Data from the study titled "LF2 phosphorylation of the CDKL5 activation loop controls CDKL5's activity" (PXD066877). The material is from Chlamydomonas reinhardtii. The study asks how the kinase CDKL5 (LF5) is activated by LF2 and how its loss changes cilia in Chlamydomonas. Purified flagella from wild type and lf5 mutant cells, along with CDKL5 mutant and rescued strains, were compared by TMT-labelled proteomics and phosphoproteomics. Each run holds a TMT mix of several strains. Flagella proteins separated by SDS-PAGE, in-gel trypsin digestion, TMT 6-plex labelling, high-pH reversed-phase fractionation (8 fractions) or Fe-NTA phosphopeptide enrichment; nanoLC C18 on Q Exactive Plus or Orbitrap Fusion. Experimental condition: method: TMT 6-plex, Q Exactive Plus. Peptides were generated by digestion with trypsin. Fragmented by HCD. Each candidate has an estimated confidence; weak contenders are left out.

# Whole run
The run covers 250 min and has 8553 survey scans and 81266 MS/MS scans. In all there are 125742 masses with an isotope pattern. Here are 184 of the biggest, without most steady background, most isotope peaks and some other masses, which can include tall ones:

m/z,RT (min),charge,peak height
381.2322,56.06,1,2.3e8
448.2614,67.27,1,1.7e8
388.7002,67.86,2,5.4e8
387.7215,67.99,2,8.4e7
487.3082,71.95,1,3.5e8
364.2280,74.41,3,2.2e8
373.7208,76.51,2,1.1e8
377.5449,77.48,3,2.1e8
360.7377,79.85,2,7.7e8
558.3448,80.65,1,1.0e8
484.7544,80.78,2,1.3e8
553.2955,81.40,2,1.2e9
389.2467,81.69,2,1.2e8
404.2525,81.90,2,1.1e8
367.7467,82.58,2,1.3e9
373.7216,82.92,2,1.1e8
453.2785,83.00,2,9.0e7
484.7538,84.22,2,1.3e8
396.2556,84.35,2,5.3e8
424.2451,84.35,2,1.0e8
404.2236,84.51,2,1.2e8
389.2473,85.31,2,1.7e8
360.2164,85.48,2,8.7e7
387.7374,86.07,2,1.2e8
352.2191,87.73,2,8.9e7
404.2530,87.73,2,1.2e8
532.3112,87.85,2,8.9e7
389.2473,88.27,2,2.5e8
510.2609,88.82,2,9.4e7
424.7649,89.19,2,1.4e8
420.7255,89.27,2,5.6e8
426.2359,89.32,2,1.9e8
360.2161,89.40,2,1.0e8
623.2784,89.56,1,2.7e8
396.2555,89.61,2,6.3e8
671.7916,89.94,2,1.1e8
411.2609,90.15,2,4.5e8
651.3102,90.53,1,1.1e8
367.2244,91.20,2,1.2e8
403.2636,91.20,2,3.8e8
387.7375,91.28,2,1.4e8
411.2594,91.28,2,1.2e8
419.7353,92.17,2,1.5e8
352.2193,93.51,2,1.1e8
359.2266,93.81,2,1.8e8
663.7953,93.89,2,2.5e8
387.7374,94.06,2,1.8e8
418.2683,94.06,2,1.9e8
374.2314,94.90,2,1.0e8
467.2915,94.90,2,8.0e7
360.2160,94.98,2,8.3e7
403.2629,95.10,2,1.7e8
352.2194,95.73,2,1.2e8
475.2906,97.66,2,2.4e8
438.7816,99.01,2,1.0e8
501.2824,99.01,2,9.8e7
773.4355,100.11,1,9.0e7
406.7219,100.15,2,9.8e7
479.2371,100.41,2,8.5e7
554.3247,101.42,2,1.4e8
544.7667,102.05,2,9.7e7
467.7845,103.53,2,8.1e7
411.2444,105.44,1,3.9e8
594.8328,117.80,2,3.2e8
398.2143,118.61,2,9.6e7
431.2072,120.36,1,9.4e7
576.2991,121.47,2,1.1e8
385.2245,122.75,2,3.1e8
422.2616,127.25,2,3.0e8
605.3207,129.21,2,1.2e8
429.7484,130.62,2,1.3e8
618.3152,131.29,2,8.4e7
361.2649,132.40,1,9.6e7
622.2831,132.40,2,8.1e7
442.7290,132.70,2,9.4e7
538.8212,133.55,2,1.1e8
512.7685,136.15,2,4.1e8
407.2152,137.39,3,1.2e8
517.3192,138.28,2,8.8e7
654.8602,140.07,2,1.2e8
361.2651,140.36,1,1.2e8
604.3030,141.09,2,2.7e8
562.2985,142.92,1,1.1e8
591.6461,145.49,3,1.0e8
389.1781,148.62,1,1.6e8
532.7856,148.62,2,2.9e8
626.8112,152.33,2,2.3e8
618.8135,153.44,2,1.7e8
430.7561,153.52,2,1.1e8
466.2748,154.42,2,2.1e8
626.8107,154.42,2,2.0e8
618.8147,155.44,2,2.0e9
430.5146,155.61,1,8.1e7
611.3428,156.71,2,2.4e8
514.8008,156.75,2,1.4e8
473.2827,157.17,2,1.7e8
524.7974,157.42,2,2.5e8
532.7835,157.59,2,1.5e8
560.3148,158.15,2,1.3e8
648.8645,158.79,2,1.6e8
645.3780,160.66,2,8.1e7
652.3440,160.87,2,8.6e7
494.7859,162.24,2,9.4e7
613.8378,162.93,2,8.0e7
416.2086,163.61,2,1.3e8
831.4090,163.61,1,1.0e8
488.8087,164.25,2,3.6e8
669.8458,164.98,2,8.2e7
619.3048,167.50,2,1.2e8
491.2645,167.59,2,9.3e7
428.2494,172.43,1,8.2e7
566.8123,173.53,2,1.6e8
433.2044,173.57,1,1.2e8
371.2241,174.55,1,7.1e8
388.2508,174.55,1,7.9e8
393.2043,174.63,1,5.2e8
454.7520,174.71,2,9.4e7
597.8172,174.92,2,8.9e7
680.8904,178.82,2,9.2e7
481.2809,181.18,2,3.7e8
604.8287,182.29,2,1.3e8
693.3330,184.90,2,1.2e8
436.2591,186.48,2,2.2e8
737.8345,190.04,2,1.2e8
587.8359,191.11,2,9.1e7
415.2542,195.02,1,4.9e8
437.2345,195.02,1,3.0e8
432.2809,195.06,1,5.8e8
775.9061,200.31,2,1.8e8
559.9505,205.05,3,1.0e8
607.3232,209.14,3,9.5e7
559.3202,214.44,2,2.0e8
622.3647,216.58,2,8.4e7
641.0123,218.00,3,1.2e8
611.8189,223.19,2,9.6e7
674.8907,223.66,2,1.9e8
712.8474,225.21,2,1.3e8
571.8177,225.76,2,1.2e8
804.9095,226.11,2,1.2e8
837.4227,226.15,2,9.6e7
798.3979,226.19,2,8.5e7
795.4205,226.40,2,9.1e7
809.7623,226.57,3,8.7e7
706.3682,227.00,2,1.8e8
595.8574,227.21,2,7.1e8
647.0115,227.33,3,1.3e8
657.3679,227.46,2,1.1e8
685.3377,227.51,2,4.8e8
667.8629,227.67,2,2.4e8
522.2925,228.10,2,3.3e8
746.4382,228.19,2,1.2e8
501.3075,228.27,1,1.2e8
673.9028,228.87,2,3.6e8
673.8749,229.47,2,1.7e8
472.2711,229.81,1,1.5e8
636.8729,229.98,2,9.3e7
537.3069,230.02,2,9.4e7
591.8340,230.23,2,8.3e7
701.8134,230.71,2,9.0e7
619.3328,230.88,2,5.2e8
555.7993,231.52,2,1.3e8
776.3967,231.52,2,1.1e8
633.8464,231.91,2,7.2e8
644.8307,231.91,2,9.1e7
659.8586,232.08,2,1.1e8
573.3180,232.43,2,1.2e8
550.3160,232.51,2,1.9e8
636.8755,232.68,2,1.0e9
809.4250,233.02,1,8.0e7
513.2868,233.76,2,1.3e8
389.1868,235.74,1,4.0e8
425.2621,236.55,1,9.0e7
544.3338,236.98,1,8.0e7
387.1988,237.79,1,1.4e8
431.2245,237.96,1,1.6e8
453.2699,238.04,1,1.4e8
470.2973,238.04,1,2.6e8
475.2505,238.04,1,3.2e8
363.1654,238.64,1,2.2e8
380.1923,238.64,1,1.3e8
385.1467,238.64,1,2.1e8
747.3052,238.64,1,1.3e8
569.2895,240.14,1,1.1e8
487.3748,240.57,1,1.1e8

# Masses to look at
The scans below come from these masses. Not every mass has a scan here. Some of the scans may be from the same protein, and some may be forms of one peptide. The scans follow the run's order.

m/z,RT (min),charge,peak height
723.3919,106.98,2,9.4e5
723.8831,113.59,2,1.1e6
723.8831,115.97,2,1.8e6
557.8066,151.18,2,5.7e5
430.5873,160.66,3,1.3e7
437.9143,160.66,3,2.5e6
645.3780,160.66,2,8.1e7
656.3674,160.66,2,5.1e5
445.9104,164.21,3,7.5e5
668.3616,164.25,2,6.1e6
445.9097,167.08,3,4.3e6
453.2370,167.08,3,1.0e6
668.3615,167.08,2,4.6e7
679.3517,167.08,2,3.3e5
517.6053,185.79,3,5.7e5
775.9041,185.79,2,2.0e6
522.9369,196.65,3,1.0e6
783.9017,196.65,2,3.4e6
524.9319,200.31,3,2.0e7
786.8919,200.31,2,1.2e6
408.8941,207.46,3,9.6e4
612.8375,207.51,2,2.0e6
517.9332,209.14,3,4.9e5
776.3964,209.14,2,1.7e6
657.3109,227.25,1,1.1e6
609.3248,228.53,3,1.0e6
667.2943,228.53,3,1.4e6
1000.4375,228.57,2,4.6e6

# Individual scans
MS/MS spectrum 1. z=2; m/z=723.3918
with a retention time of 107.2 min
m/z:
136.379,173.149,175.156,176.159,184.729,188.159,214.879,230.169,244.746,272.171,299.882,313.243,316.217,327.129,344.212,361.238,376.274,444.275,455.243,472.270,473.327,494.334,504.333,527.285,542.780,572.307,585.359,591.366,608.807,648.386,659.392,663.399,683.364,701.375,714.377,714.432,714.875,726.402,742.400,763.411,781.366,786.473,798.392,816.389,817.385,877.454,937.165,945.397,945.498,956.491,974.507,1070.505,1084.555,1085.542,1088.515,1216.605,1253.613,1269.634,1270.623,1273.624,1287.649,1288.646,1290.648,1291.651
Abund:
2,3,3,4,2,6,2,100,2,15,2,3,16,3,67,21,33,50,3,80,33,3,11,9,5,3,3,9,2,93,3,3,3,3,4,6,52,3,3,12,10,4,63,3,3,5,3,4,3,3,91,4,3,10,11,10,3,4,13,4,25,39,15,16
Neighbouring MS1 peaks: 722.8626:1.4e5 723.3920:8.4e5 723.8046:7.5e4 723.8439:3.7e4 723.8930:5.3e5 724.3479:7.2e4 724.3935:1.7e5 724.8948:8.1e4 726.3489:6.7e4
Fragment matches:
| m/z | ion |
|---|---|
| 230.17 | intact tag |
| 648.39 | y4 |
| 974.51 | y7 |
| 472.27 | b2 |
| 344.21 | b1 |
| 798.39 | b5 |
| 714.88 | p-17(2+) |
| 444.28 | a2 |
| 376.27 | y1 |
| 316.22 | a1 |
| 763.41 | y5 |
| 504.33 | y2 |
| 1085.54 | y8-17 |
| 781.37 | b5-17 |
| 591.37 | y3 |
| 542.78 | y8-18(2+) |
| 877.45 | y6 |
| 714.38 | p-18(2+) |
| 1070.51 | b8 |
| 1084.56 | y8-18 |
| 455.24 | b2-17 |
| 956.49 | y7-18 |
| 683.36 | b4 |
| 327.13 | int. PND |
ID: [+229.1629]-NQPNDGSQK[+229.1629]
How sure: 99%

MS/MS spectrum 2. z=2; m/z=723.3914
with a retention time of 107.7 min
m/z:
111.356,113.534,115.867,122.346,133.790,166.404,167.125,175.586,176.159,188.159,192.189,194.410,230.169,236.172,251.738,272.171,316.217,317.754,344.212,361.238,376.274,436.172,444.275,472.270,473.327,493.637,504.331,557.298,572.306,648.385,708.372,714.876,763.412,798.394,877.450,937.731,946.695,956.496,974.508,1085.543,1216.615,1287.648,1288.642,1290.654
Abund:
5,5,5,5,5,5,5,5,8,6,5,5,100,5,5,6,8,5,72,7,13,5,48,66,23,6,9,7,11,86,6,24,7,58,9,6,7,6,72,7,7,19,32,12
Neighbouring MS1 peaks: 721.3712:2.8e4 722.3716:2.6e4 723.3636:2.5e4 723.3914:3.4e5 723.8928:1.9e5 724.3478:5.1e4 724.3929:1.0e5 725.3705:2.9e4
Same precursor as scan 1. The peaks in common include scan 1's b2, b5, y1, y2, y4, y5, y6 and y7.
Fragment matches:
| m/z | ion |
|---|---|
| 230.17 | intact tag |
| 648.39 | y4 |
| 974.51 | y7 |
| 344.21 | b1 |
| 472.27 | b2 |
| 798.39 | b5 |
| 444.28 | a2 |
| 714.88 | p-17(2+) |
| 376.27 | y1 |
| 877.45 | y6 |
| 504.33 | y2 |
| 316.22 | a1 |
| 763.41 | y5 |
| 1085.54 | y8-17 |
| 956.50 | y7-18 |
ID: [+229.1629]-NQPNDGSQK[+229.1629]
How sure: 99%

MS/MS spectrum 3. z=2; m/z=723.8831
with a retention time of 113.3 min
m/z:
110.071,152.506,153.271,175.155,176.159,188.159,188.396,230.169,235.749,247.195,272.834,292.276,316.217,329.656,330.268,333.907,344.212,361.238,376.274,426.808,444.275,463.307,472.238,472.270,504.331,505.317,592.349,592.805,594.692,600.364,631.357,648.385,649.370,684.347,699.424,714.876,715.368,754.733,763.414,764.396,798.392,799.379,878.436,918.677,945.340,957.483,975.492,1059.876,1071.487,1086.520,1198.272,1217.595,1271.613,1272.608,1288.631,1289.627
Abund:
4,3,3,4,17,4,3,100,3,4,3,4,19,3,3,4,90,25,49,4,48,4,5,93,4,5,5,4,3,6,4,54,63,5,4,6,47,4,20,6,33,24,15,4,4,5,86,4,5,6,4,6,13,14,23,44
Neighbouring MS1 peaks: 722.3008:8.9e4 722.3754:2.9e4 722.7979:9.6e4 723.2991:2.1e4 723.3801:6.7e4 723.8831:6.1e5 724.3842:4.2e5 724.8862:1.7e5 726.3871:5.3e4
Relative to scan 1, this peptide measures about 0.98 Da heavier. The peaks in common include that scan's b1, b2, b5 and y1. Moved by the same mass: that scan's b8 to 1071.49, y2 to 505.32, y3 to 592.35, y4 to 649.37, y5 to 764.40.
Fragment matches:
| m/z | ion |
|---|---|
| 230.17 | intact tag |
| 472.27 | b2 |
| 344.21 | b1 |
| 975.49 | y7 |
| 649.37 | y4 |
| 376.27 | y1 |
| 444.28 | a2 |
| 715.37 | p-17(2+) |
| 798.39 | b5 |
| 316.22 | a1 |
| 878.44 | y6 |
| 764.40 | y5 |
| 714.88 | p-18(2+) |
| 1086.52 | y8-17 |
| 592.35 | y3 |
| 505.32 | y2 |
| 1071.49 | b8 |
| 957.48 | y7-18 |
| 631.36 | y4-18 |
ID: [+229.1629]-NQPNDGSQ[+0.9840]K[+229.1629]
How sure: 90%
Not ruled out: [+229.1629]-NQPN[+0.9840]DGSQK[+229.1629] (5%)
Same sequence; the site is what is uncertain.

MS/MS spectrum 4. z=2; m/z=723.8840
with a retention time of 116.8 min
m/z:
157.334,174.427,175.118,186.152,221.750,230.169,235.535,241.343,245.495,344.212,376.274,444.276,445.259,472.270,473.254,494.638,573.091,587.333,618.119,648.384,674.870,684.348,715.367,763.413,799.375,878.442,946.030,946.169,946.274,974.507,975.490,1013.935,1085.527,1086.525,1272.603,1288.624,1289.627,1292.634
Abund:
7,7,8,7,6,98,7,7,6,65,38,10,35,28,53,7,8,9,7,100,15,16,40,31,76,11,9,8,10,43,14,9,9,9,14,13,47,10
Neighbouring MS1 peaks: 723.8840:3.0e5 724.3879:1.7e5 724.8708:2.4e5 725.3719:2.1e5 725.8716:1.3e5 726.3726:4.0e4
The same precursor as scan 3, but 3 min later. A modification may sit on another residue here, which would move the fragments between the two sites. Recurring here: that scan's b1, b2, y1, y6 and y7.
Fragment matches:
| m/z | ion |
|---|---|
| 648.38 | y4 |
| 230.17 | intact tag |
| 799.38 | b5 |
| 344.21 | b1 |
| 715.37 | p-17(2+) |
| 376.27 | y1 |
| 763.41 | y5 |
| 472.27 | b2 |
| 684.35 | b4 |
| 975.49 | y7 |
| 878.44 | y6 |
| 444.28 | a2 |
| 1086.53 | y8-17 |
ID: [+229.1629]-NQPN[+0.9840]DGSQK[+229.1629]
How sure: 95%

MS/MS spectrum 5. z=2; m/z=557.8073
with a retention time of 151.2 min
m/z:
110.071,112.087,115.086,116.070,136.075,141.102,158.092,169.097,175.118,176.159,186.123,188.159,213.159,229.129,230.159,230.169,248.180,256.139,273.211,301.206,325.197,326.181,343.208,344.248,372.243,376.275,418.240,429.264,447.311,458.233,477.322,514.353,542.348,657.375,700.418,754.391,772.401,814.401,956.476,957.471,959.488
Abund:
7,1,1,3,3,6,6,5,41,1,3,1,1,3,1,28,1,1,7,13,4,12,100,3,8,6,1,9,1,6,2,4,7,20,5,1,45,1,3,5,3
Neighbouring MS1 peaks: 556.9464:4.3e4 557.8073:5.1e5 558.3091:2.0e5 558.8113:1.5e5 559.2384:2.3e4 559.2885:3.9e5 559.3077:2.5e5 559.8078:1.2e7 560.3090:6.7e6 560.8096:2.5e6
Fragment matches:
| m/z | ion |
|---|---|
| 343.21 | y3 |
| 772.40 | b6 |
| 175.12 | y1 |
| 230.17 | intact tag |
| 657.38 | b5 |
| 301.21 | b1 |
| 326.18 | y3-17 |
| 429.26 | b3 |
| 372.24 | b2 |
| 273.21 | a1 |
| 542.35 | b4 |
| 458.23 | y4 |
| 158.09 | y1-17 |
| 141.10 | int. PA-28 |
| 169.10 | int. PA |
| 514.35 | a4 |
| 325.20 | y3-18 |
| 229.13 | y2-17 |
| 344.25 | a2 |
| 112.09 | immonium R-17 |
| 814.40 | y8 |
| 754.39 | b6-18 |
ID: [+229.1629]-AAGLDDPAR
How sure: 99%

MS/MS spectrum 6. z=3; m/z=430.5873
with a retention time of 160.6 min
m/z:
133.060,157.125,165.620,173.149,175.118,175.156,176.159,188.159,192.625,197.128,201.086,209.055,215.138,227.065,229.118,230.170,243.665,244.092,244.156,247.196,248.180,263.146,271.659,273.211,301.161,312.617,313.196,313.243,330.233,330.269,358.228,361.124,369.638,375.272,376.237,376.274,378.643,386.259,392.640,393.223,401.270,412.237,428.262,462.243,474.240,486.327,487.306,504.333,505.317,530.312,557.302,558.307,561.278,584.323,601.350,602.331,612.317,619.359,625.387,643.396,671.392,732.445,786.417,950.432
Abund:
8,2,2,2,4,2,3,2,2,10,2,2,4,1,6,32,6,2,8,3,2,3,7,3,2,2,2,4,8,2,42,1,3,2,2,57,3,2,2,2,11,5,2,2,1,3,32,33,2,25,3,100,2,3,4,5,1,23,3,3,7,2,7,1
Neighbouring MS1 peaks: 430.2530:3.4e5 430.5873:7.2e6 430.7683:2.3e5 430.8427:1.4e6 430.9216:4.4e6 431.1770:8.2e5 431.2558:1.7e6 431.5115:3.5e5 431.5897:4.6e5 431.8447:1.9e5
Fragment matches:
| m/z | ion |
|---|---|
| 558.31 | b3 |
| 376.27 | y1 |
| 358.23 | b1 |
| 504.33 | y2 |
| 230.17 | intact tag |
| 487.31 | y2-17 |
| 530.31 | a3 |
| 619.36 | y3 |
| 401.27 | a2 |
| 330.23 | a1 |
| 244.16 | y2-17(2+) |
| 671.39 | b4 |
| 786.42 | b5 |
| 229.12 | int. ID |
| 602.33 | y3-17 |
| 412.24 | b2-17 |
| 601.35 | y3-18 |
| 643.40 | a4 |
| 244.09 | int. DQ |
| 201.09 | int. AE |
| 732.45 | y4 |
ID: [+229.1629]-QAEIDQK[+229.1629]
How sure: 98%

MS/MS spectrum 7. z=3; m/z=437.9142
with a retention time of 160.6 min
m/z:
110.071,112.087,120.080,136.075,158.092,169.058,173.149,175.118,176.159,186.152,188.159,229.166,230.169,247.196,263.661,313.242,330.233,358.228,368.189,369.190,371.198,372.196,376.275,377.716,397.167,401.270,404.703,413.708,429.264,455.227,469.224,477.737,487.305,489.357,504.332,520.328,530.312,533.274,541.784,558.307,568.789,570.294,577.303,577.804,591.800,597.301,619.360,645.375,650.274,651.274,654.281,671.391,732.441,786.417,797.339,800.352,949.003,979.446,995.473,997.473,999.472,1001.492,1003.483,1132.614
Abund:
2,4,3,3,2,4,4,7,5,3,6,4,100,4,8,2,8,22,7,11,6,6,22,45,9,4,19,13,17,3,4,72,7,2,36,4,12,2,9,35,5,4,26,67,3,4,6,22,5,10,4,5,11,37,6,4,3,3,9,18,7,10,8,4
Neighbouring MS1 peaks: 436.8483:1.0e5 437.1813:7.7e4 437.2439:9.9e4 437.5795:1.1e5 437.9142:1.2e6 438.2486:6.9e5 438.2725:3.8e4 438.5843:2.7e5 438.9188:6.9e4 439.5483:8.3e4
Compared with scan 6, the neutral mass is about 21.98 Da heavier. The peaks in common include that scan's b1, b3, b4, y1 and y2.
Fragment matches:
| m/z | ion |
|---|---|
| 230.17 | intact tag |
| 377.72 | y4(2+) |
| 504.33 | y2 |
| 558.31 | b3 |
| 358.23 | b1 |
| 376.28 | y1 |
| 429.26 | b2 |
| 530.31 | a3 |
| 330.23 | a1 |
| 487.31 | y2-17 |
| 671.39 | b4 |
| 401.27 | a2 |
ID: [+229.1629]-QAEIDQK[+229.1629], carrying a sodium ion in place of a proton (+21.982 Da) at an undetermined site
How sure: 90%

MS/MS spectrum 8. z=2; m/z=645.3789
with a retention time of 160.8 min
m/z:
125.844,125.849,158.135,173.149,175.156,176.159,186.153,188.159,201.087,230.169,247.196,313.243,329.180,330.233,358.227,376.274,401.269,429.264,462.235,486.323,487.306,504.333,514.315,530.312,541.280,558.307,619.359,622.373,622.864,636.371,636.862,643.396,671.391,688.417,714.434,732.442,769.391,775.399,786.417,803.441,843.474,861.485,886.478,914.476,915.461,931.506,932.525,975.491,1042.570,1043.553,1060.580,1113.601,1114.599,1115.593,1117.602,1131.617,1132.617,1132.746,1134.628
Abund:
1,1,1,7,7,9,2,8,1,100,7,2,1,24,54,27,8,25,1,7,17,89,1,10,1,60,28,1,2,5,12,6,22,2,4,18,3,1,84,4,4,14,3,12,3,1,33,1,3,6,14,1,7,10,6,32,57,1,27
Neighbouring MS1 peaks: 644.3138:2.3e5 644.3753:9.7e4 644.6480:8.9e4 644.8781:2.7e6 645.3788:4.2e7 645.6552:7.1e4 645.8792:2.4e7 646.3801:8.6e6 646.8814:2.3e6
Same neutral mass as scan 6, in a different charge state and at about the same time. The peaks in common include that scan's b1, b3, b4, b5, y1, y2, y3 and y4.
Fragment matches:
| m/z | ion |
|---|---|
| 230.17 | intact tag |
| 504.33 | y2 |
| 786.42 | b5 |
| 558.31 | b3 |
| 358.23 | b1 |
| 932.53 | y6 |
| 619.36 | y3 |
| 376.27 | y1 |
| 429.26 | b2 |
| 330.23 | a1 |
| 671.39 | b4 |
| 732.44 | y4 |
| 487.31 | y2-17 |
| 861.49 | y5 |
| 914.48 | b6 |
| 636.86 | p-17(2+) |
| 530.31 | a3 |
| 401.27 | a2 |
| 486.32 | y2-18 |
| 643.40 | a4 |
| 636.37 | p-18(2+) |
| 714.43 | y4-18 |
| 843.47 | y5-18 |
| 769.39 | b5-17 |
| 886.48 | a6 |
| 541.28 | b3-17 |
| 201.09 | int. AE |
ID: [+229.1629]-QAEIDQK[+229.1629]
How sure: 99%

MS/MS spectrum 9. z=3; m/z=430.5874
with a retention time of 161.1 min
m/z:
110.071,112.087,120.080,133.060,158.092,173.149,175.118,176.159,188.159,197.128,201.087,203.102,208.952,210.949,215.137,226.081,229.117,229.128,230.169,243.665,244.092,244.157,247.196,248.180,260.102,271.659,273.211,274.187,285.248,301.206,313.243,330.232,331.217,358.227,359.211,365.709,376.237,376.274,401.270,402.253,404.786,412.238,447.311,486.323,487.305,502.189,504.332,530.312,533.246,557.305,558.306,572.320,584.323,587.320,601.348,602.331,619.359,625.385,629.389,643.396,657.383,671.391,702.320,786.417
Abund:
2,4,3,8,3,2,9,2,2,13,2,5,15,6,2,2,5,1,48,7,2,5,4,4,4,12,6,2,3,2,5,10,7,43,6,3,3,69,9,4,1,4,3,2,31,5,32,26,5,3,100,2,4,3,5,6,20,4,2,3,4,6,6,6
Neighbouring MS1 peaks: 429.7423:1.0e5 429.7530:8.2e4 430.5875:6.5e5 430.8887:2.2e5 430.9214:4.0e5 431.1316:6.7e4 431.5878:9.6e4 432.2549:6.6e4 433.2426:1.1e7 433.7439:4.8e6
Same precursor as scan 6. Shared peaks include that scan's b1, b3, b4, b5, y1, y2 and y3.
Fragment matches:
| m/z | ion |
|---|---|
| 558.31 | b3 |
| 376.27 | y1 |
| 230.17 | intact tag |
| 358.23 | b1 |
| 504.33 | y2 |
| 487.31 | y2-17 |
| 530.31 | a3 |
| 619.36 | y3 |
| 330.23 | a1 |
| 401.27 | a2 |
| 786.42 | b5 |
| 602.33 | y3-17 |
| 671.39 | b4 |
| 601.35 | y3-18 |
| 229.12 | int. ID |
| 244.16 | y2-17(2+) |
| 412.24 | b2-17 |
| 643.40 | a4 |
| 244.09 | int. DQ |
| 486.32 | y2-18 |
| 201.09 | int. AE |
ID: [+229.1629]-QAEIDQK[+229.1629]
How sure: 95%

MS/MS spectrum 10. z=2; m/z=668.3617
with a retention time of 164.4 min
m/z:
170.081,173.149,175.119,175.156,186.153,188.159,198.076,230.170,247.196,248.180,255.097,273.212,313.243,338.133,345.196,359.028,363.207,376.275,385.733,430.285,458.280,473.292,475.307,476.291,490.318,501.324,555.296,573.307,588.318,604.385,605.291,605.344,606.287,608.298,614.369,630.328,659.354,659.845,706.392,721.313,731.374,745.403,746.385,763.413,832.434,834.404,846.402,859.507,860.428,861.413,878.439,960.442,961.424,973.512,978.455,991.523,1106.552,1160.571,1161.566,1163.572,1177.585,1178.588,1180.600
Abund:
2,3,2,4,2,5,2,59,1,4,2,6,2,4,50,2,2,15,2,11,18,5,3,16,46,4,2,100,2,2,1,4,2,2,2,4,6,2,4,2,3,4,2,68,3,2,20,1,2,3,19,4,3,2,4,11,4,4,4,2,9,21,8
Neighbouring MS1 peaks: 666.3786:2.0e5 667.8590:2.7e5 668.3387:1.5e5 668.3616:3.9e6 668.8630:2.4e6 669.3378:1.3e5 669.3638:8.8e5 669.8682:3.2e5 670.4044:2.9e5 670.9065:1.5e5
Fragment matches:
| m/z | ion |
|---|---|
| 573.31 | b3 |
| 763.41 | y5 |
| 230.17 | intact tag |
| 345.20 | b1 |
| 490.32 | y2 |
| 846.40 | b6 |
| 878.44 | y6 |
| 458.28 | b2 |
| 376.28 | y1 |
| 991.52 | y7 |
| 430.29 | a2 |
| 659.35 | p-18(2+) |
| 473.29 | y2-17 |
| 630.33 | b4 |
| 706.39 | y4 |
| 745.40 | y5-18 |
| 605.34 | y3 |
| 960.44 | b7 |
| 861.41 | y6-17 |
| 731.37 | b5 |
| 659.85 | p-17(2+) |
| 860.43 | y6-18 |
| 746.39 | y5-17 |
| 588.32 | y3-17 |
| 973.51 | y7-18 |
| 555.30 | b3-18 |
ID: [+229.1629]-DLDGTDNK[+229.1629]
How sure: 99%

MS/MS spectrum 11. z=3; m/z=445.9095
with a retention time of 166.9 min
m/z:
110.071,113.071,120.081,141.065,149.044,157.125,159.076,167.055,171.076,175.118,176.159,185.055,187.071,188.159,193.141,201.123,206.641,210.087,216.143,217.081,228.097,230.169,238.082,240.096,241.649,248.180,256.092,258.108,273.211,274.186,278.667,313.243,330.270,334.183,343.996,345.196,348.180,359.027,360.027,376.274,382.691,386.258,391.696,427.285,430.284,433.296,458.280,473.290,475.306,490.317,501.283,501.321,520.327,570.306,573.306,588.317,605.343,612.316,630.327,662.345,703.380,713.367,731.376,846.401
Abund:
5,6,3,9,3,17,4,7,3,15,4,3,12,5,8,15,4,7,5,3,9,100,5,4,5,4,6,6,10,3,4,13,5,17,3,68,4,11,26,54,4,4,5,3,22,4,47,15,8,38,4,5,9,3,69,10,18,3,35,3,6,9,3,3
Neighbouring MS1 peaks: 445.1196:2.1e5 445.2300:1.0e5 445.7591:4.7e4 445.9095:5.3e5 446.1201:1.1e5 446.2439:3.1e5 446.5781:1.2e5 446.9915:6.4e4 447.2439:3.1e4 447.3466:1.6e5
The same neutral mass as scan 10, at another charge, but 2 min later. The peaks in common include that scan's b2, b3, b4, b5, b6, y1, y2 and y3.
Fragment matches:
| m/z | ion |
|---|---|
| 230.17 | intact tag |
| 573.31 | b3 |
| 345.20 | b1 |
| 376.27 | y1 |
| 458.28 | b2 |
| 490.32 | y2 |
| 630.33 | b4 |
| 430.28 | a2 |
| 605.34 | y3 |
| 473.29 | y2-17 |
| 588.32 | y3-17 |
| 141.07 | int. GT-18 |
| 713.37 | b5-18 |
| 703.38 | a5 |
| 159.08 | int. GT |
| 612.32 | b4-18 |
| 846.40 | b6 |
| 217.08 | int. TD |
| 731.38 | b5 |
ID: [+229.1629]-DLDGTDNK[+229.1629]
How sure: 99%

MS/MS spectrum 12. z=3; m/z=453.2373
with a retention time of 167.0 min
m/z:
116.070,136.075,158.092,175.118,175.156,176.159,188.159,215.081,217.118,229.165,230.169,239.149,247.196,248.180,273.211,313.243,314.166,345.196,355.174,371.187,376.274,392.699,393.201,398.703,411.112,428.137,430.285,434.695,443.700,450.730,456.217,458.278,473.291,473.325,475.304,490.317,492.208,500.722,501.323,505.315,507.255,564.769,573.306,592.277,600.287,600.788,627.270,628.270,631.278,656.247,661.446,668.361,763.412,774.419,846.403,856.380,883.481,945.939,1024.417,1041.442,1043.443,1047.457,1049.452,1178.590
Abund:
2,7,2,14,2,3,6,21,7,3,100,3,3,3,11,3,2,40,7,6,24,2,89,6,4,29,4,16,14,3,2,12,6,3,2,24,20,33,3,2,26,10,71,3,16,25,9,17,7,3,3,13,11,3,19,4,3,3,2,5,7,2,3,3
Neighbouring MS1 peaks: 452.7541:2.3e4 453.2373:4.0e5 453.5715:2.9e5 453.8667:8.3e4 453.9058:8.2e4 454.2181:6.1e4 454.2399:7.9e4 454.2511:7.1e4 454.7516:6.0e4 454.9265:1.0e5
Against scan 10, this peptide measures about 21.98 Da heavier. Shared peaks include scan 10's b1, b2, b3, y1 and y2.
Fragment matches:
| m/z | ion |
|---|---|
| 230.17 | intact tag |
| 393.20 | y5(2+) |
| 573.31 | b3 |
| 345.20 | b1 |
| 507.26 | y7(2+) |
| 490.32 | y2 |
| 376.27 | y1 |
| 458.28 | b2 |
| 473.29 | y2-17 |
| 411.11 | int. DGTD[+21.9819] |
| 430.29 | a2 |
| 314.17 | y3(2+) |
ID: [+229.1629]-DLDGTDNK[+229.1629] with a sodium ion in place of a proton (+21.982 Da); the site is not settled
How sure: 90%

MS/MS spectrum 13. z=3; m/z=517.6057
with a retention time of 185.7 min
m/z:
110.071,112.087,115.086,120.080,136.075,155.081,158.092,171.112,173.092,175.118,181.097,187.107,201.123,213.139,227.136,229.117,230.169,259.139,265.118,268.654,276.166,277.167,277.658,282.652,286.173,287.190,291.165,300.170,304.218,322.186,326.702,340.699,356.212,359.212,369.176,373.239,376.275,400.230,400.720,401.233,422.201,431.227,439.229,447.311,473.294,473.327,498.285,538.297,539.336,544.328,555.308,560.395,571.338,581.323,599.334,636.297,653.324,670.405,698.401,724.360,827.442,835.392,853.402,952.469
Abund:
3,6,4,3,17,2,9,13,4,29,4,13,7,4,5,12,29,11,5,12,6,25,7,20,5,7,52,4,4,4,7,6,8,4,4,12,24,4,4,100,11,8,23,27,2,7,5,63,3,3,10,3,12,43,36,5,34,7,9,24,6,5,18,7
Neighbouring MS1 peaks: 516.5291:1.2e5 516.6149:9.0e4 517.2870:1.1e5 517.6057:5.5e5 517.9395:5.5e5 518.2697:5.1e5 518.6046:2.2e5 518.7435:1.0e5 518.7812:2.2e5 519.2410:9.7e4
Fragment matches:
| m/z | ion |
|---|---|
| 401.23 | b2 |
| 538.30 | y4 |
| 581.32 | b4-18 |
| 599.33 | b4 |
| 653.32 | y5 |
| 175.12 | y1 |
| 230.17 | intact tag |
| 724.36 | y6 |
| 439.23 | y3 |
| 853.40 | y7 |
| 136.08 | immonium Y |
| 571.34 | a4 |
| 229.12 | int. VE |
| 373.24 | a2 |
| 259.14 | y2-17 |
| 422.20 | y3-17 |
| 158.09 | y1-17 |
| 698.40 | b5 |
| 287.19 | b1 |
| 952.47 | y8 |
| 670.41 | a5 |
| 201.12 | int. TV |
| 276.17 | y2 |
| 827.44 | b6 |
| 112.09 | immonium R-17 |
| 498.29 | b3 |
| 636.30 | y5-17 |
| 265.12 | int. YT |
| 835.39 | y7-18 |
ID: [+229.1629]-GNPTVEADVYTR
How sure: 99%

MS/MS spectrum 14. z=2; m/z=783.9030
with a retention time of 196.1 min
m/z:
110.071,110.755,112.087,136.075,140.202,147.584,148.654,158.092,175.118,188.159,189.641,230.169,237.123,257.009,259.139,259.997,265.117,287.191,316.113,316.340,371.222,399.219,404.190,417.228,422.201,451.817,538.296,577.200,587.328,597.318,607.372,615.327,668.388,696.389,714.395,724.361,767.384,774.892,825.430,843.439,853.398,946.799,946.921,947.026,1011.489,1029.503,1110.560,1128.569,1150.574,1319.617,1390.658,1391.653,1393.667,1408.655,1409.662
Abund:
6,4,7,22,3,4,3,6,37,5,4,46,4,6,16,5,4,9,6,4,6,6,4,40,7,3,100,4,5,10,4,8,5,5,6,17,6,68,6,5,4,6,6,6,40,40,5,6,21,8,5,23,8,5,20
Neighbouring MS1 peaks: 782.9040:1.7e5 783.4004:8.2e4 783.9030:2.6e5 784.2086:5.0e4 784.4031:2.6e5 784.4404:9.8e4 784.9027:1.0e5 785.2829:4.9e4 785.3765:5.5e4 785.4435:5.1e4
Fragment matches: no assignments
ID: none found

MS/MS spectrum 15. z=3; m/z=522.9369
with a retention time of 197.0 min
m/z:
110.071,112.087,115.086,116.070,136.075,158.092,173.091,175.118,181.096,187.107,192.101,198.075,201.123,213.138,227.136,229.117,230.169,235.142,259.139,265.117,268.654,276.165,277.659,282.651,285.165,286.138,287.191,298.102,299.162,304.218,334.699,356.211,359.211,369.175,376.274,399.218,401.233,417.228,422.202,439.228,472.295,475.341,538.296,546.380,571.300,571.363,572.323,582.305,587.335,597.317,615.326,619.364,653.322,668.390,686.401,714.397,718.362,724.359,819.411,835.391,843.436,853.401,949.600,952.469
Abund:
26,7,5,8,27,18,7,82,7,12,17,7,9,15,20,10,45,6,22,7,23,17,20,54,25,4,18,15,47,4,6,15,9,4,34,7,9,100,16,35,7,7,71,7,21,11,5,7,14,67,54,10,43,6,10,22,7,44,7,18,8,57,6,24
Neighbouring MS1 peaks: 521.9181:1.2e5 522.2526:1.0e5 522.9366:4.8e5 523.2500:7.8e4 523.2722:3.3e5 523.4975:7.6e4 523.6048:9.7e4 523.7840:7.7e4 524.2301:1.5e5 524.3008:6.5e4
Against scan 13, this peptide measures about 15.99 Da heavier. The peaks in common include scan 13's y1, y2, y3, y4, y5, y6, y7 and y8. Moved by the same mass: that scan's b4 to 615.33, b5 to 714.40, b6 to 843.44.
Fragment matches:
| m/z | ion |
|---|---|
| 175.12 | y1 |
| 538.30 | y4 |
| 597.32 | b4-18 |
| 853.40 | y7 |
| 615.33 | b4 |
| 230.17 | intact tag |
| 724.36 | y6 |
| 653.32 | y5 |
| 439.23 | y3 |
| 136.08 | immonium Y |
| 952.47 | y8 |
| 714.40 | b5 |
| 259.14 | y2-17 |
| 158.09 | y1-17 |
| 287.19 | b1 |
| 835.39 | y7-18 |
| 276.17 | y2 |
| 422.20 | y3-17 |
| 587.34 | a4 |
| 686.40 | a5 |
| 229.12 | int. VE |
| 401.23 | b2 |
| 201.12 | int. TV |
| 843.44 | b6 |
| 112.09 | immonium R-17 |
| 265.12 | int. YT |
| 286.14 | int. ADV |
ID: [+229.1629]-GNP[+15.9949]TVEADVYTR
How sure: 65%

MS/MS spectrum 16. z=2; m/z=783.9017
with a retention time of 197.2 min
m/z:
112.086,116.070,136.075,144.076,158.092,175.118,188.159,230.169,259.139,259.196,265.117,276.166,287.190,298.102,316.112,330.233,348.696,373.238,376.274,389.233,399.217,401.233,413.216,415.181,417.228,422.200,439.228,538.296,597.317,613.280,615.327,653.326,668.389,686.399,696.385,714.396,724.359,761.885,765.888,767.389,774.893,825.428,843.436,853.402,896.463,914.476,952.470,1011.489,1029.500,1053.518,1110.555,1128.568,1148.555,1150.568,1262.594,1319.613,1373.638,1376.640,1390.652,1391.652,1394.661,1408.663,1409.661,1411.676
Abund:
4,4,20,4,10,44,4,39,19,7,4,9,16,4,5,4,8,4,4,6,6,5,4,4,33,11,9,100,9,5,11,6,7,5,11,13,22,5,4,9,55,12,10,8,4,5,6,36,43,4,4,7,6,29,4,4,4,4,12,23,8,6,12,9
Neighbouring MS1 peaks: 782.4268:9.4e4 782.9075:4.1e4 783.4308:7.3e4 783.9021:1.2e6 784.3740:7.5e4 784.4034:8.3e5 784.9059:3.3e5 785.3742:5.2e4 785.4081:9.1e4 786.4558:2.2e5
Fragment matches:
| m/z | ion |
|---|---|
| 538.30 | y4 |
| 774.89 | p-18(2+) |
| 175.12 | y1 |
| 1029.50 | b8 |
| 230.17 | intact tag |
| 1011.49 | b8-18 |
| 724.36 | y6 |
| 136.08 | immonium Y |
| 259.14 | y2-17 |
| 287.19 | b1 |
| 714.40 | b5 |
| 825.43 | b6-18 |
| 696.39 | b5-18 |
| 615.33 | b4 |
| 422.20 | y3-17 |
| 158.09 | y1-17 |
| 843.44 | b6 |
| 597.32 | b4-18 |
| 276.17 | y2 |
| 439.23 | y3 |
| 853.40 | y7 |
| 1128.57 | b9 |
| 259.20 | a1 |
| 952.47 | y8 |
| 1148.56 | y10-18 |
| 653.33 | y5 |
| 914.48 | b7 |
| 316.11 | int. EAD |
| 401.23 | b2 |
| 686.40 | a5 |
| 265.12 | int. YT |
| 373.24 | a2 |
| 415.18 | int. VEAD |
| 1110.56 | b9-18 |
| 1053.52 | y9 |
| 112.09 | immonium R-17 |
| 1262.59 | y11-18 |
| 298.10 | int. EAD-18 |
| 896.46 | b7-18 |
ID: [+229.1629]-GNP[+15.9949]TVEADVYTR
How sure: 35%

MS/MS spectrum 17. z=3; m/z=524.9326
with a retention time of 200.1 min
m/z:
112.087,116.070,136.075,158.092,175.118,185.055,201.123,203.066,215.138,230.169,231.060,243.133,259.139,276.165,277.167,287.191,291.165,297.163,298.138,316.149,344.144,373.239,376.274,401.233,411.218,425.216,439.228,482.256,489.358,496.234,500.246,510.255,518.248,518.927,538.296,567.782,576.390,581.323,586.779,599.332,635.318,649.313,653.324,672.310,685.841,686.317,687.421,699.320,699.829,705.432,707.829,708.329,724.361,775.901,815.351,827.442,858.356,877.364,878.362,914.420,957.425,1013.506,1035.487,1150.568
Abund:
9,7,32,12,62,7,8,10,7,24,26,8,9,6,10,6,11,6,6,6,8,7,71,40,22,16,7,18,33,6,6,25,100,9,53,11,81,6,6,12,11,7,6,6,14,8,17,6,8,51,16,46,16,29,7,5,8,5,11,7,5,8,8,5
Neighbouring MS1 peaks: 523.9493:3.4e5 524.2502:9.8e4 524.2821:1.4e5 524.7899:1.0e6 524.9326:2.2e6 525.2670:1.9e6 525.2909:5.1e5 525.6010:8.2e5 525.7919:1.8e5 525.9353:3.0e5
Against scan 13, this peptide measures about 21.98 Da heavier. Recurring here: scan 13's b2, b4, y1, y2, y3, y4, y5 and y6.
Fragment matches:
| m/z | ion |
|---|---|
| 175.12 | y1 |
| 538.30 | y4 |
| 401.23 | b2 |
| 136.08 | immonium Y |
| 230.17 | intact tag |
| 724.36 | y6 |
| 599.33 | b4 |
| 158.09 | y1-17 |
| 635.32 | y5-18 |
| 518.93 | p-18(3+) |
| 259.14 | y2-17 |
| 112.09 | immonium R-17 |
| 1035.49 | b8 |
| 858.36 | y7-17 |
| 439.23 | y3 |
| 373.24 | a2 |
| 287.19 | b1 |
| 586.78 | y10(2+) |
| 581.32 | b4-18 |
| 653.32 | y5 |
| 276.17 | y2 |
| 957.43 | y8-17 |
ID: [+229.1629]-GNPTVEADVYTR plus a sodium ion in place of a proton (+21.982 Da), site not determined
How sure: 90%

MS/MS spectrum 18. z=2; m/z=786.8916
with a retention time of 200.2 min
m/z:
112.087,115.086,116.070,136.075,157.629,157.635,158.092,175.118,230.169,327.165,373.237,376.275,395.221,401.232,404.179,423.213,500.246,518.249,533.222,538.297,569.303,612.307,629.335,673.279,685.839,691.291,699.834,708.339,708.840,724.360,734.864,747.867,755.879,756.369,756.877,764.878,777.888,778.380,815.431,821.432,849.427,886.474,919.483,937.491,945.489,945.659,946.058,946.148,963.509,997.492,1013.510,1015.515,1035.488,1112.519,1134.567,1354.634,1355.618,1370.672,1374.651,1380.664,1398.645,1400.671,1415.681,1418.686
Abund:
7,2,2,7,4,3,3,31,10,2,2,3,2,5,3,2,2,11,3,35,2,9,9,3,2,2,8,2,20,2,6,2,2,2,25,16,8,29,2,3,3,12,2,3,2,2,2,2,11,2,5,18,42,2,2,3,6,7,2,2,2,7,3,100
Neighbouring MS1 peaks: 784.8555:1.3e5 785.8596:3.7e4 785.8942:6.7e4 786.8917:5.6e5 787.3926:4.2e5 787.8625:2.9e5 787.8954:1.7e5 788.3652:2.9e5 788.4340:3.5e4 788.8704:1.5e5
The same neutral mass and time as scan 17, whose b2, b8, y4 and y6 are here too. So this is probably the same peptide, although on its own this scan gives no match.
Fragment matches: no assignments
ID: unassigned

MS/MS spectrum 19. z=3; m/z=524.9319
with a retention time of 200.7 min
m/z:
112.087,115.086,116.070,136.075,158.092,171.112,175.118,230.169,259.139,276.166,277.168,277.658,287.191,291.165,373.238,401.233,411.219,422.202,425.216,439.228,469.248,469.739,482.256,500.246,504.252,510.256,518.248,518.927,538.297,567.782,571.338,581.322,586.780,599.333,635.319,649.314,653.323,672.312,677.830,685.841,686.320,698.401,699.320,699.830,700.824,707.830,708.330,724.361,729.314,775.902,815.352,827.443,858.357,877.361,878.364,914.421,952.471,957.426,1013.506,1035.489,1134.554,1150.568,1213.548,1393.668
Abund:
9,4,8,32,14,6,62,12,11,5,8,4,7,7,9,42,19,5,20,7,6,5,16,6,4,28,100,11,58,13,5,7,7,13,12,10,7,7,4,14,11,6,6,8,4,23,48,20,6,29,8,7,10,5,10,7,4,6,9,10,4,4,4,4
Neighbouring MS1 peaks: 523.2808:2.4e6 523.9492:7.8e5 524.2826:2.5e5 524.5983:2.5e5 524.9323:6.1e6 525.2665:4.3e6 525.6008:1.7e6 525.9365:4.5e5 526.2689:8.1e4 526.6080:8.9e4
Same precursor as scan 17. The peaks in common include scan 17's b8, y1, y2, y3, y4, y5, y6 and y10(2+).
Fragment matches:
| m/z | ion |
|---|---|
| 175.12 | y1 |
| 538.30 | y4 |
| 401.23 | b2 |
| 136.08 | immonium Y |
| 724.36 | y6 |
| 158.09 | y1-17 |
| 599.33 | b4 |
| 635.32 | y5-18 |
| 230.17 | intact tag |
| 259.14 | y2-17 |
| 518.93 | p-18(3+) |
| 858.36 | y7-17 |
| 1035.49 | b8 |
| 112.09 | immonium R-17 |
| 373.24 | a2 |
| 439.23 | y3 |
| 586.78 | y10(2+) |
| 581.32 | b4-18 |
| 653.32 | y5 |
| 287.19 | b1 |
| 698.40 | b5 |
| 957.43 | y8-17 |
| 276.17 | y2 |
| 571.34 | a4 |
| 422.20 | y3-17 |
| 1134.55 | b9 |
ID: [+229.1629]-GNPTVEADVYTR with a sodium ion in place of a proton (+21.982 Da) (unlocalised)
How sure: 90%

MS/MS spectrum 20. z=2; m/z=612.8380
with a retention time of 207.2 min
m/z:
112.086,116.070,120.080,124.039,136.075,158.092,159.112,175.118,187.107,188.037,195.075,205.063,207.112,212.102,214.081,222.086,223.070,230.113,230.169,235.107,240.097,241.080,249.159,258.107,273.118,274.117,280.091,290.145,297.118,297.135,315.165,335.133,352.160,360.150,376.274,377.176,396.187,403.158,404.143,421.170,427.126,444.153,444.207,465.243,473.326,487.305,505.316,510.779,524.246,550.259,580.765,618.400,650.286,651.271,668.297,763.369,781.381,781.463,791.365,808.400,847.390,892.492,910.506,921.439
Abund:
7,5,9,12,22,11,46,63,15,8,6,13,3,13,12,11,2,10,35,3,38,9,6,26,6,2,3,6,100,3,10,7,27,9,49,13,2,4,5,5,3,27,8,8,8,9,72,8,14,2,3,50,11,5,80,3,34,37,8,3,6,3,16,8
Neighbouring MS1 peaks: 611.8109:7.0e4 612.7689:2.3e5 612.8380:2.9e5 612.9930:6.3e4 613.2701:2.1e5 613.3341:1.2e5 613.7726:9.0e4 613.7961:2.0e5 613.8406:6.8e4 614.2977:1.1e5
Fragment matches:
| m/z | ion |
|---|---|
| 505.32 | y2 |
| 618.40 | y3 |
| 376.27 | y1 |
| 159.11 | a2 |
| 781.46 | y4 |
| 230.17 | intact tag |
| 136.08 | immonium Y |
| 910.51 | y5 |
| 187.11 | b2 |
| 315.17 | b3 |
| 487.31 | y2-18 |
| 444.21 | b4 |
| 510.78 | y6-18(2+) |
| 421.17 | int. QEY |
| 403.16 | int. QEY-18 |
| 892.49 | y5-18 |
ID: SVQEYIEK[+229.1629]
How sure: 99%

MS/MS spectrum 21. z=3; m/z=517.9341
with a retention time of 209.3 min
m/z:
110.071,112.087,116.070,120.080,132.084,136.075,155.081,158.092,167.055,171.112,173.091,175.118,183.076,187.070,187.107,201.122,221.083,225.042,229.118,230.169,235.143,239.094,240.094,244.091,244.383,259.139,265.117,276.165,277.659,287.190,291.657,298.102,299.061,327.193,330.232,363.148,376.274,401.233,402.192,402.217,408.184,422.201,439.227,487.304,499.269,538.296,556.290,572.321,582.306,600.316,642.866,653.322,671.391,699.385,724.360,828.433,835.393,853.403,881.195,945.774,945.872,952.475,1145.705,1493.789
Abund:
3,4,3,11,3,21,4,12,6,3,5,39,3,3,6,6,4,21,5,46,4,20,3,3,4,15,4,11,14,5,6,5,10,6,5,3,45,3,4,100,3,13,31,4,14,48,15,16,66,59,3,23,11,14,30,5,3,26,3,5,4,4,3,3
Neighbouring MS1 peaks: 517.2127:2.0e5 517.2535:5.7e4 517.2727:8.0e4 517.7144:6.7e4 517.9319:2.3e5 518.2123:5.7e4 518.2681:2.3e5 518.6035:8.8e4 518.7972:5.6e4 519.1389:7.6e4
Against scan 13, this peptide measures about 0.99 Da heavier. Recurring here: that scan's y1, y2, y3, y4, y5, y6, y7 and y8. Shifted by that mass: scan 13's b2 to 402.22, b3 to 499.27, b4 to 600.32, b5 to 699.39, b6 to 828.43.
Fragment matches:
| m/z | ion |
|---|---|
| 402.22 | b2 |
| 582.31 | b4-18 |
| 600.32 | b4 |
| 538.30 | y4 |
| 230.17 | intact tag |
| 175.12 | y1 |
| 439.23 | y3 |
| 724.36 | y6 |
| 853.40 | y7 |
| 653.32 | y5 |
| 136.08 | immonium Y |
| 572.32 | a4 |
| 259.14 | y2-17 |
| 699.39 | b5 |
| 499.27 | b3 |
| 422.20 | y3-17 |
| 158.09 | y1-17 |
| 671.39 | a5 |
| 276.17 | y2 |
| 201.12 | int. TV |
| 287.19 | b1 |
| 828.43 | b6 |
| 229.12 | int. VE |
| 952.48 | y8 |
| 265.12 | int. YT |
| 112.09 | immonium R-17 |
| 187.07 | int. AD |
| 835.39 | y7-18 |
ID: [+229.1629]-GN[+0.9840]PTVEADVYTR
How sure: 99%

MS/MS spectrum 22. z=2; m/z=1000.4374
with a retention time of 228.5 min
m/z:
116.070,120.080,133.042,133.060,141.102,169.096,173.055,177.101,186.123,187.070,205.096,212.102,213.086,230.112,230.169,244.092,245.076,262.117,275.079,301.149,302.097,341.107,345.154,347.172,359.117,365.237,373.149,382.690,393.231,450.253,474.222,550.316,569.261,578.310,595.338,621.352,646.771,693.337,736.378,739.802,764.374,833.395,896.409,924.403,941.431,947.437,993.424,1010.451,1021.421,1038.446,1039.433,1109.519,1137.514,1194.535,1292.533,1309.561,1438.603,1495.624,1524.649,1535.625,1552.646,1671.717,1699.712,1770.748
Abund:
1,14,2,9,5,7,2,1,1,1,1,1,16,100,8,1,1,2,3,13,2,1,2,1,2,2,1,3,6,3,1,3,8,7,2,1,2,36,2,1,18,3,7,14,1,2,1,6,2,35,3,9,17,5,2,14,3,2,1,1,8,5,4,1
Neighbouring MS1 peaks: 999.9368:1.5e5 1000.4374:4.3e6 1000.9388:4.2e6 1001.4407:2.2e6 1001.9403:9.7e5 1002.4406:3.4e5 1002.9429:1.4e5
Fragment matches:
| m/z | ion |
|---|---|
| 230.11 | y2 |
| 693.34 | b4 |
| 1038.45 | b7 |
| 764.37 | b5 |
| 1137.51 | b8 |
| 213.09 | y2-17 |
| 120.08 | immonium F |
| 1309.56 | b10 |
| 924.40 | b6 |
| 301.15 | y3 |
| 133.06 | y1 |
| 1109.52 | a8 |
| 230.17 | intact tag |
| 1552.65 | b13 |
| 896.41 | a6 |
| 578.31 | b3 |
| 169.10 | int. AP |
| 393.23 | b1 |
| 1010.45 | a7 |
| 1671.72 | a14 |
| 1194.54 | b9 |
| 141.10 | int. AP-28 |
| 1699.71 | b14 |
| 1438.60 | b11 |
| 450.25 | b2 |
| 550.32 | a3 |
| 275.08 | int. C[+57.0215]N |
| 365.24 | a1 |
| 1495.62 | b12 |
| 302.10 | int. GDE |
| 262.12 | int. GGF |
| 1292.53 | b10-17 |
| 133.04 | immonium C(cam) |
| 736.38 | a5 |
| 1021.42 | b7-17 |
| 359.12 | int. GDEG |
| 173.06 | int. GD |
| 177.10 | int. GF-28 |
| 245.08 | int. DE |
| 244.09 | int. QD |
| 212.10 | y2-18 |
| 1770.75 | b15 |
| 1535.63 | b13-17 |
| 1524.65 | a13 |
| 187.07 | int. DA |
| 205.10 | int. GF |
ID: [+229.1629]-YGQDAC[+57.0215]NVGDEGGFAPN
How sure: 99%

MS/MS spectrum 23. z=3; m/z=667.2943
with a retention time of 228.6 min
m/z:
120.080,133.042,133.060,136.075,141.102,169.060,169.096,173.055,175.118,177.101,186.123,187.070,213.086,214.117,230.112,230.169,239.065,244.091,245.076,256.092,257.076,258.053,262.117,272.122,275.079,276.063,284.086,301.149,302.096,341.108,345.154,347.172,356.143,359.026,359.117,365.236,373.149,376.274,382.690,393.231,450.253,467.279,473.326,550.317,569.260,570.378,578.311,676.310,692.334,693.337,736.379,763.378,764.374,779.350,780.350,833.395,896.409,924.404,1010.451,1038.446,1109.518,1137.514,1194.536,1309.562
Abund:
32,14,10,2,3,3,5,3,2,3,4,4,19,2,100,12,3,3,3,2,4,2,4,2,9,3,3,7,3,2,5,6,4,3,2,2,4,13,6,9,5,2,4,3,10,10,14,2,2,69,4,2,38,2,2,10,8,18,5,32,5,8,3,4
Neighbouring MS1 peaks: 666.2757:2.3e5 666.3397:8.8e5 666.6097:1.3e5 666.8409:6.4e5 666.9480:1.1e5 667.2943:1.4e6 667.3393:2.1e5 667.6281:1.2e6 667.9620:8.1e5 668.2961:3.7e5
Same neutral mass as scan 22, at another charge and at about the same time. Recurring here: scan 22's b6, b7, b8, b9, b10, y1, y2 and y3.
Fragment matches:
| m/z | ion |
|---|---|
| 230.11 | y2 |
| 693.34 | b4 |
| 764.37 | b5 |
| 120.08 | immonium F |
| 1038.45 | b7 |
| 213.09 | y2-17 |
| 924.40 | b6 |
| 133.04 | immonium C(cam) |
| 578.31 | b3 |
| 230.17 | intact tag |
| 133.06 | y1 |
| 393.23 | b1 |
| 275.08 | int. C[+57.0215]N |
| 896.41 | a6 |
| 1137.51 | b8 |
| 301.15 | y3 |
| 450.25 | b2 |
| 169.10 | int. AP |
| 1010.45 | a7 |
| 1109.52 | a8 |
| 262.12 | int. GGF |
| 1309.56 | b10 |
| 186.12 | int. NV-28 |
| 736.38 | a5 |
| 187.07 | int. DA |
| 245.08 | int. DE |
| 284.09 | int. GDE-18 |
| 173.06 | int. GD |
| 302.10 | int. GDE |
| 244.09 | int. QD |
| 1194.54 | b9 |
| 141.10 | int. AP-28 |
| 550.32 | a3 |
| 214.12 | int. NV |
| 272.12 | int. VGD |
| 359.12 | int. GDEG |
| 676.31 | b4-17 |
| 136.08 | immonium Y |
| 365.24 | a1 |
ID: [+229.1629]-YGQDAC[+57.0215]NVGDEGGFAPN
How sure: 99%

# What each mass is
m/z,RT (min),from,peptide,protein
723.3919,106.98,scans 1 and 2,[+229.1629]-NQPNDGSQK[+229.1629],phosphopyruvate hydratase (A8JH98)
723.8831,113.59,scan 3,[+229.1629]-NQPNDGSQ[+0.9840]K[+229.1629] (site uncertain),phosphopyruvate hydratase (A8JH98)
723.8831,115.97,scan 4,[+229.1629]-NQPN[+0.9840]DGSQK[+229.1629],phosphopyruvate hydratase (A8JH98)
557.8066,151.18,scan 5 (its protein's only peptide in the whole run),[+229.1629]-AAGLDDPAR,SUI1 domain-containing protein (A0A2K3DRC6) (rests on one peptide)
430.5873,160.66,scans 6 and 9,[+229.1629]-QAEIDQK[+229.1629],phosphopyruvate hydratase (A8JH98)
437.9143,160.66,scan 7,"[+229.1629]-QAEIDQK[+229.1629], carrying a sodium ion in place of a proton (+21.982 Da) at an undetermined site",phosphopyruvate hydratase (A8JH98)
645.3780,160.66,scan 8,[+229.1629]-QAEIDQK[+229.1629],phosphopyruvate hydratase (A8JH98)
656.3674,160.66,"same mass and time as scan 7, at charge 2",[+229.1629]-QAEIDQK[+229.1629] with a sodium ion in place of a proton (+21.982 Da) (unlocalised),phosphopyruvate hydratase (A8JH98)
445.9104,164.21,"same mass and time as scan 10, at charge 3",[+229.1629]-DLDGTDNK[+229.1629],phosphopyruvate hydratase (A8JH98)
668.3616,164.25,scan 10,[+229.1629]-DLDGTDNK[+229.1629],phosphopyruvate hydratase (A8JH98)
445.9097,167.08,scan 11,[+229.1629]-DLDGTDNK[+229.1629],phosphopyruvate hydratase (A8JH98)
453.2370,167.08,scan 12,"[+229.1629]-DLDGTDNK[+229.1629] and a sodium ion in place of a proton (+21.982 Da), position not fixed by the fragments",phosphopyruvate hydratase (A8JH98)
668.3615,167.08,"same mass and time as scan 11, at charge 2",[+229.1629]-DLDGTDNK[+229.1629],phosphopyruvate hydratase (A8JH98)
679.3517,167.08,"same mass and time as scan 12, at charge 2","[+229.1629]-DLDGTDNK[+229.1629] and a sodium ion in place of a proton (+21.982 Da), position not fixed by the fragments",phosphopyruvate hydratase (A8JH98)
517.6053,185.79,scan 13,[+229.1629]-GNPTVEADVYTR,phosphopyruvate hydratase (A8JH98)
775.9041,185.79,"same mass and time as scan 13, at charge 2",[+229.1629]-GNPTVEADVYTR,phosphopyruvate hydratase (A8JH98)
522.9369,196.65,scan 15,[+229.1629]-GNP[+15.9949]TVEADVYTR (uncertain),"phosphopyruvate hydratase (A8JH98), if the peptide is right"
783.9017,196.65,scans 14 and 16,[+229.1629]-GNP[+15.9949]TVEADVYTR (only a guess),"phosphopyruvate hydratase (A8JH98), if the peptide is right"
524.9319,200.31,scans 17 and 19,"[+229.1629]-GNPTVEADVYTR and a sodium ion in place of a proton (+21.982 Da), position not fixed by the fragments",phosphopyruvate hydratase (A8JH98)
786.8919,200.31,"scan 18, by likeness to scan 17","[+229.1629]-GNPTVEADVYTR, carrying a sodium ion in place of a proton (+21.982 Da) at an undetermined site",phosphopyruvate hydratase (A8JH98)
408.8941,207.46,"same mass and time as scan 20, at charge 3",SVQEYIEK[+229.1629],phosphopyruvate hydratase (A8JH98)
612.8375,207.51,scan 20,SVQEYIEK[+229.1629],phosphopyruvate hydratase (A8JH98)
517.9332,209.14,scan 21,[+229.1629]-GN[+0.9840]PTVEADVYTR,phosphopyruvate hydratase (A8JH98)
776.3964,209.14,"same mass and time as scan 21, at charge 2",[+229.1629]-GN[+0.9840]PTVEADVYTR,phosphopyruvate hydratase (A8JH98)
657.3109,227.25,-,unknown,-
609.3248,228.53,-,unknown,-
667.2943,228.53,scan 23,[+229.1629]-YGQDAC[+57.0215]NVGDEGGFAPN,phosphopyruvate hydratase (A8JH98)
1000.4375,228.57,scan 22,[+229.1629]-YGQDAC[+57.0215]NVGDEGGFAPN,phosphopyruvate hydratase (A8JH98)

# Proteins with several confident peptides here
- Scans 1, 2, 3, 4, 6, 7, 8, 9, 10, 11, 12, 13, 17, 19, 20, 21, 22 and 23: 6 peptides of phosphopyruvate hydratase (CHLRE_12g513200v5, A8JH98). These scans cover residues 2-9, 60-71, 129-135, 138-145, 242-258 and 306-314 of its 477 residues. Scans 15 and 16 may belong here too.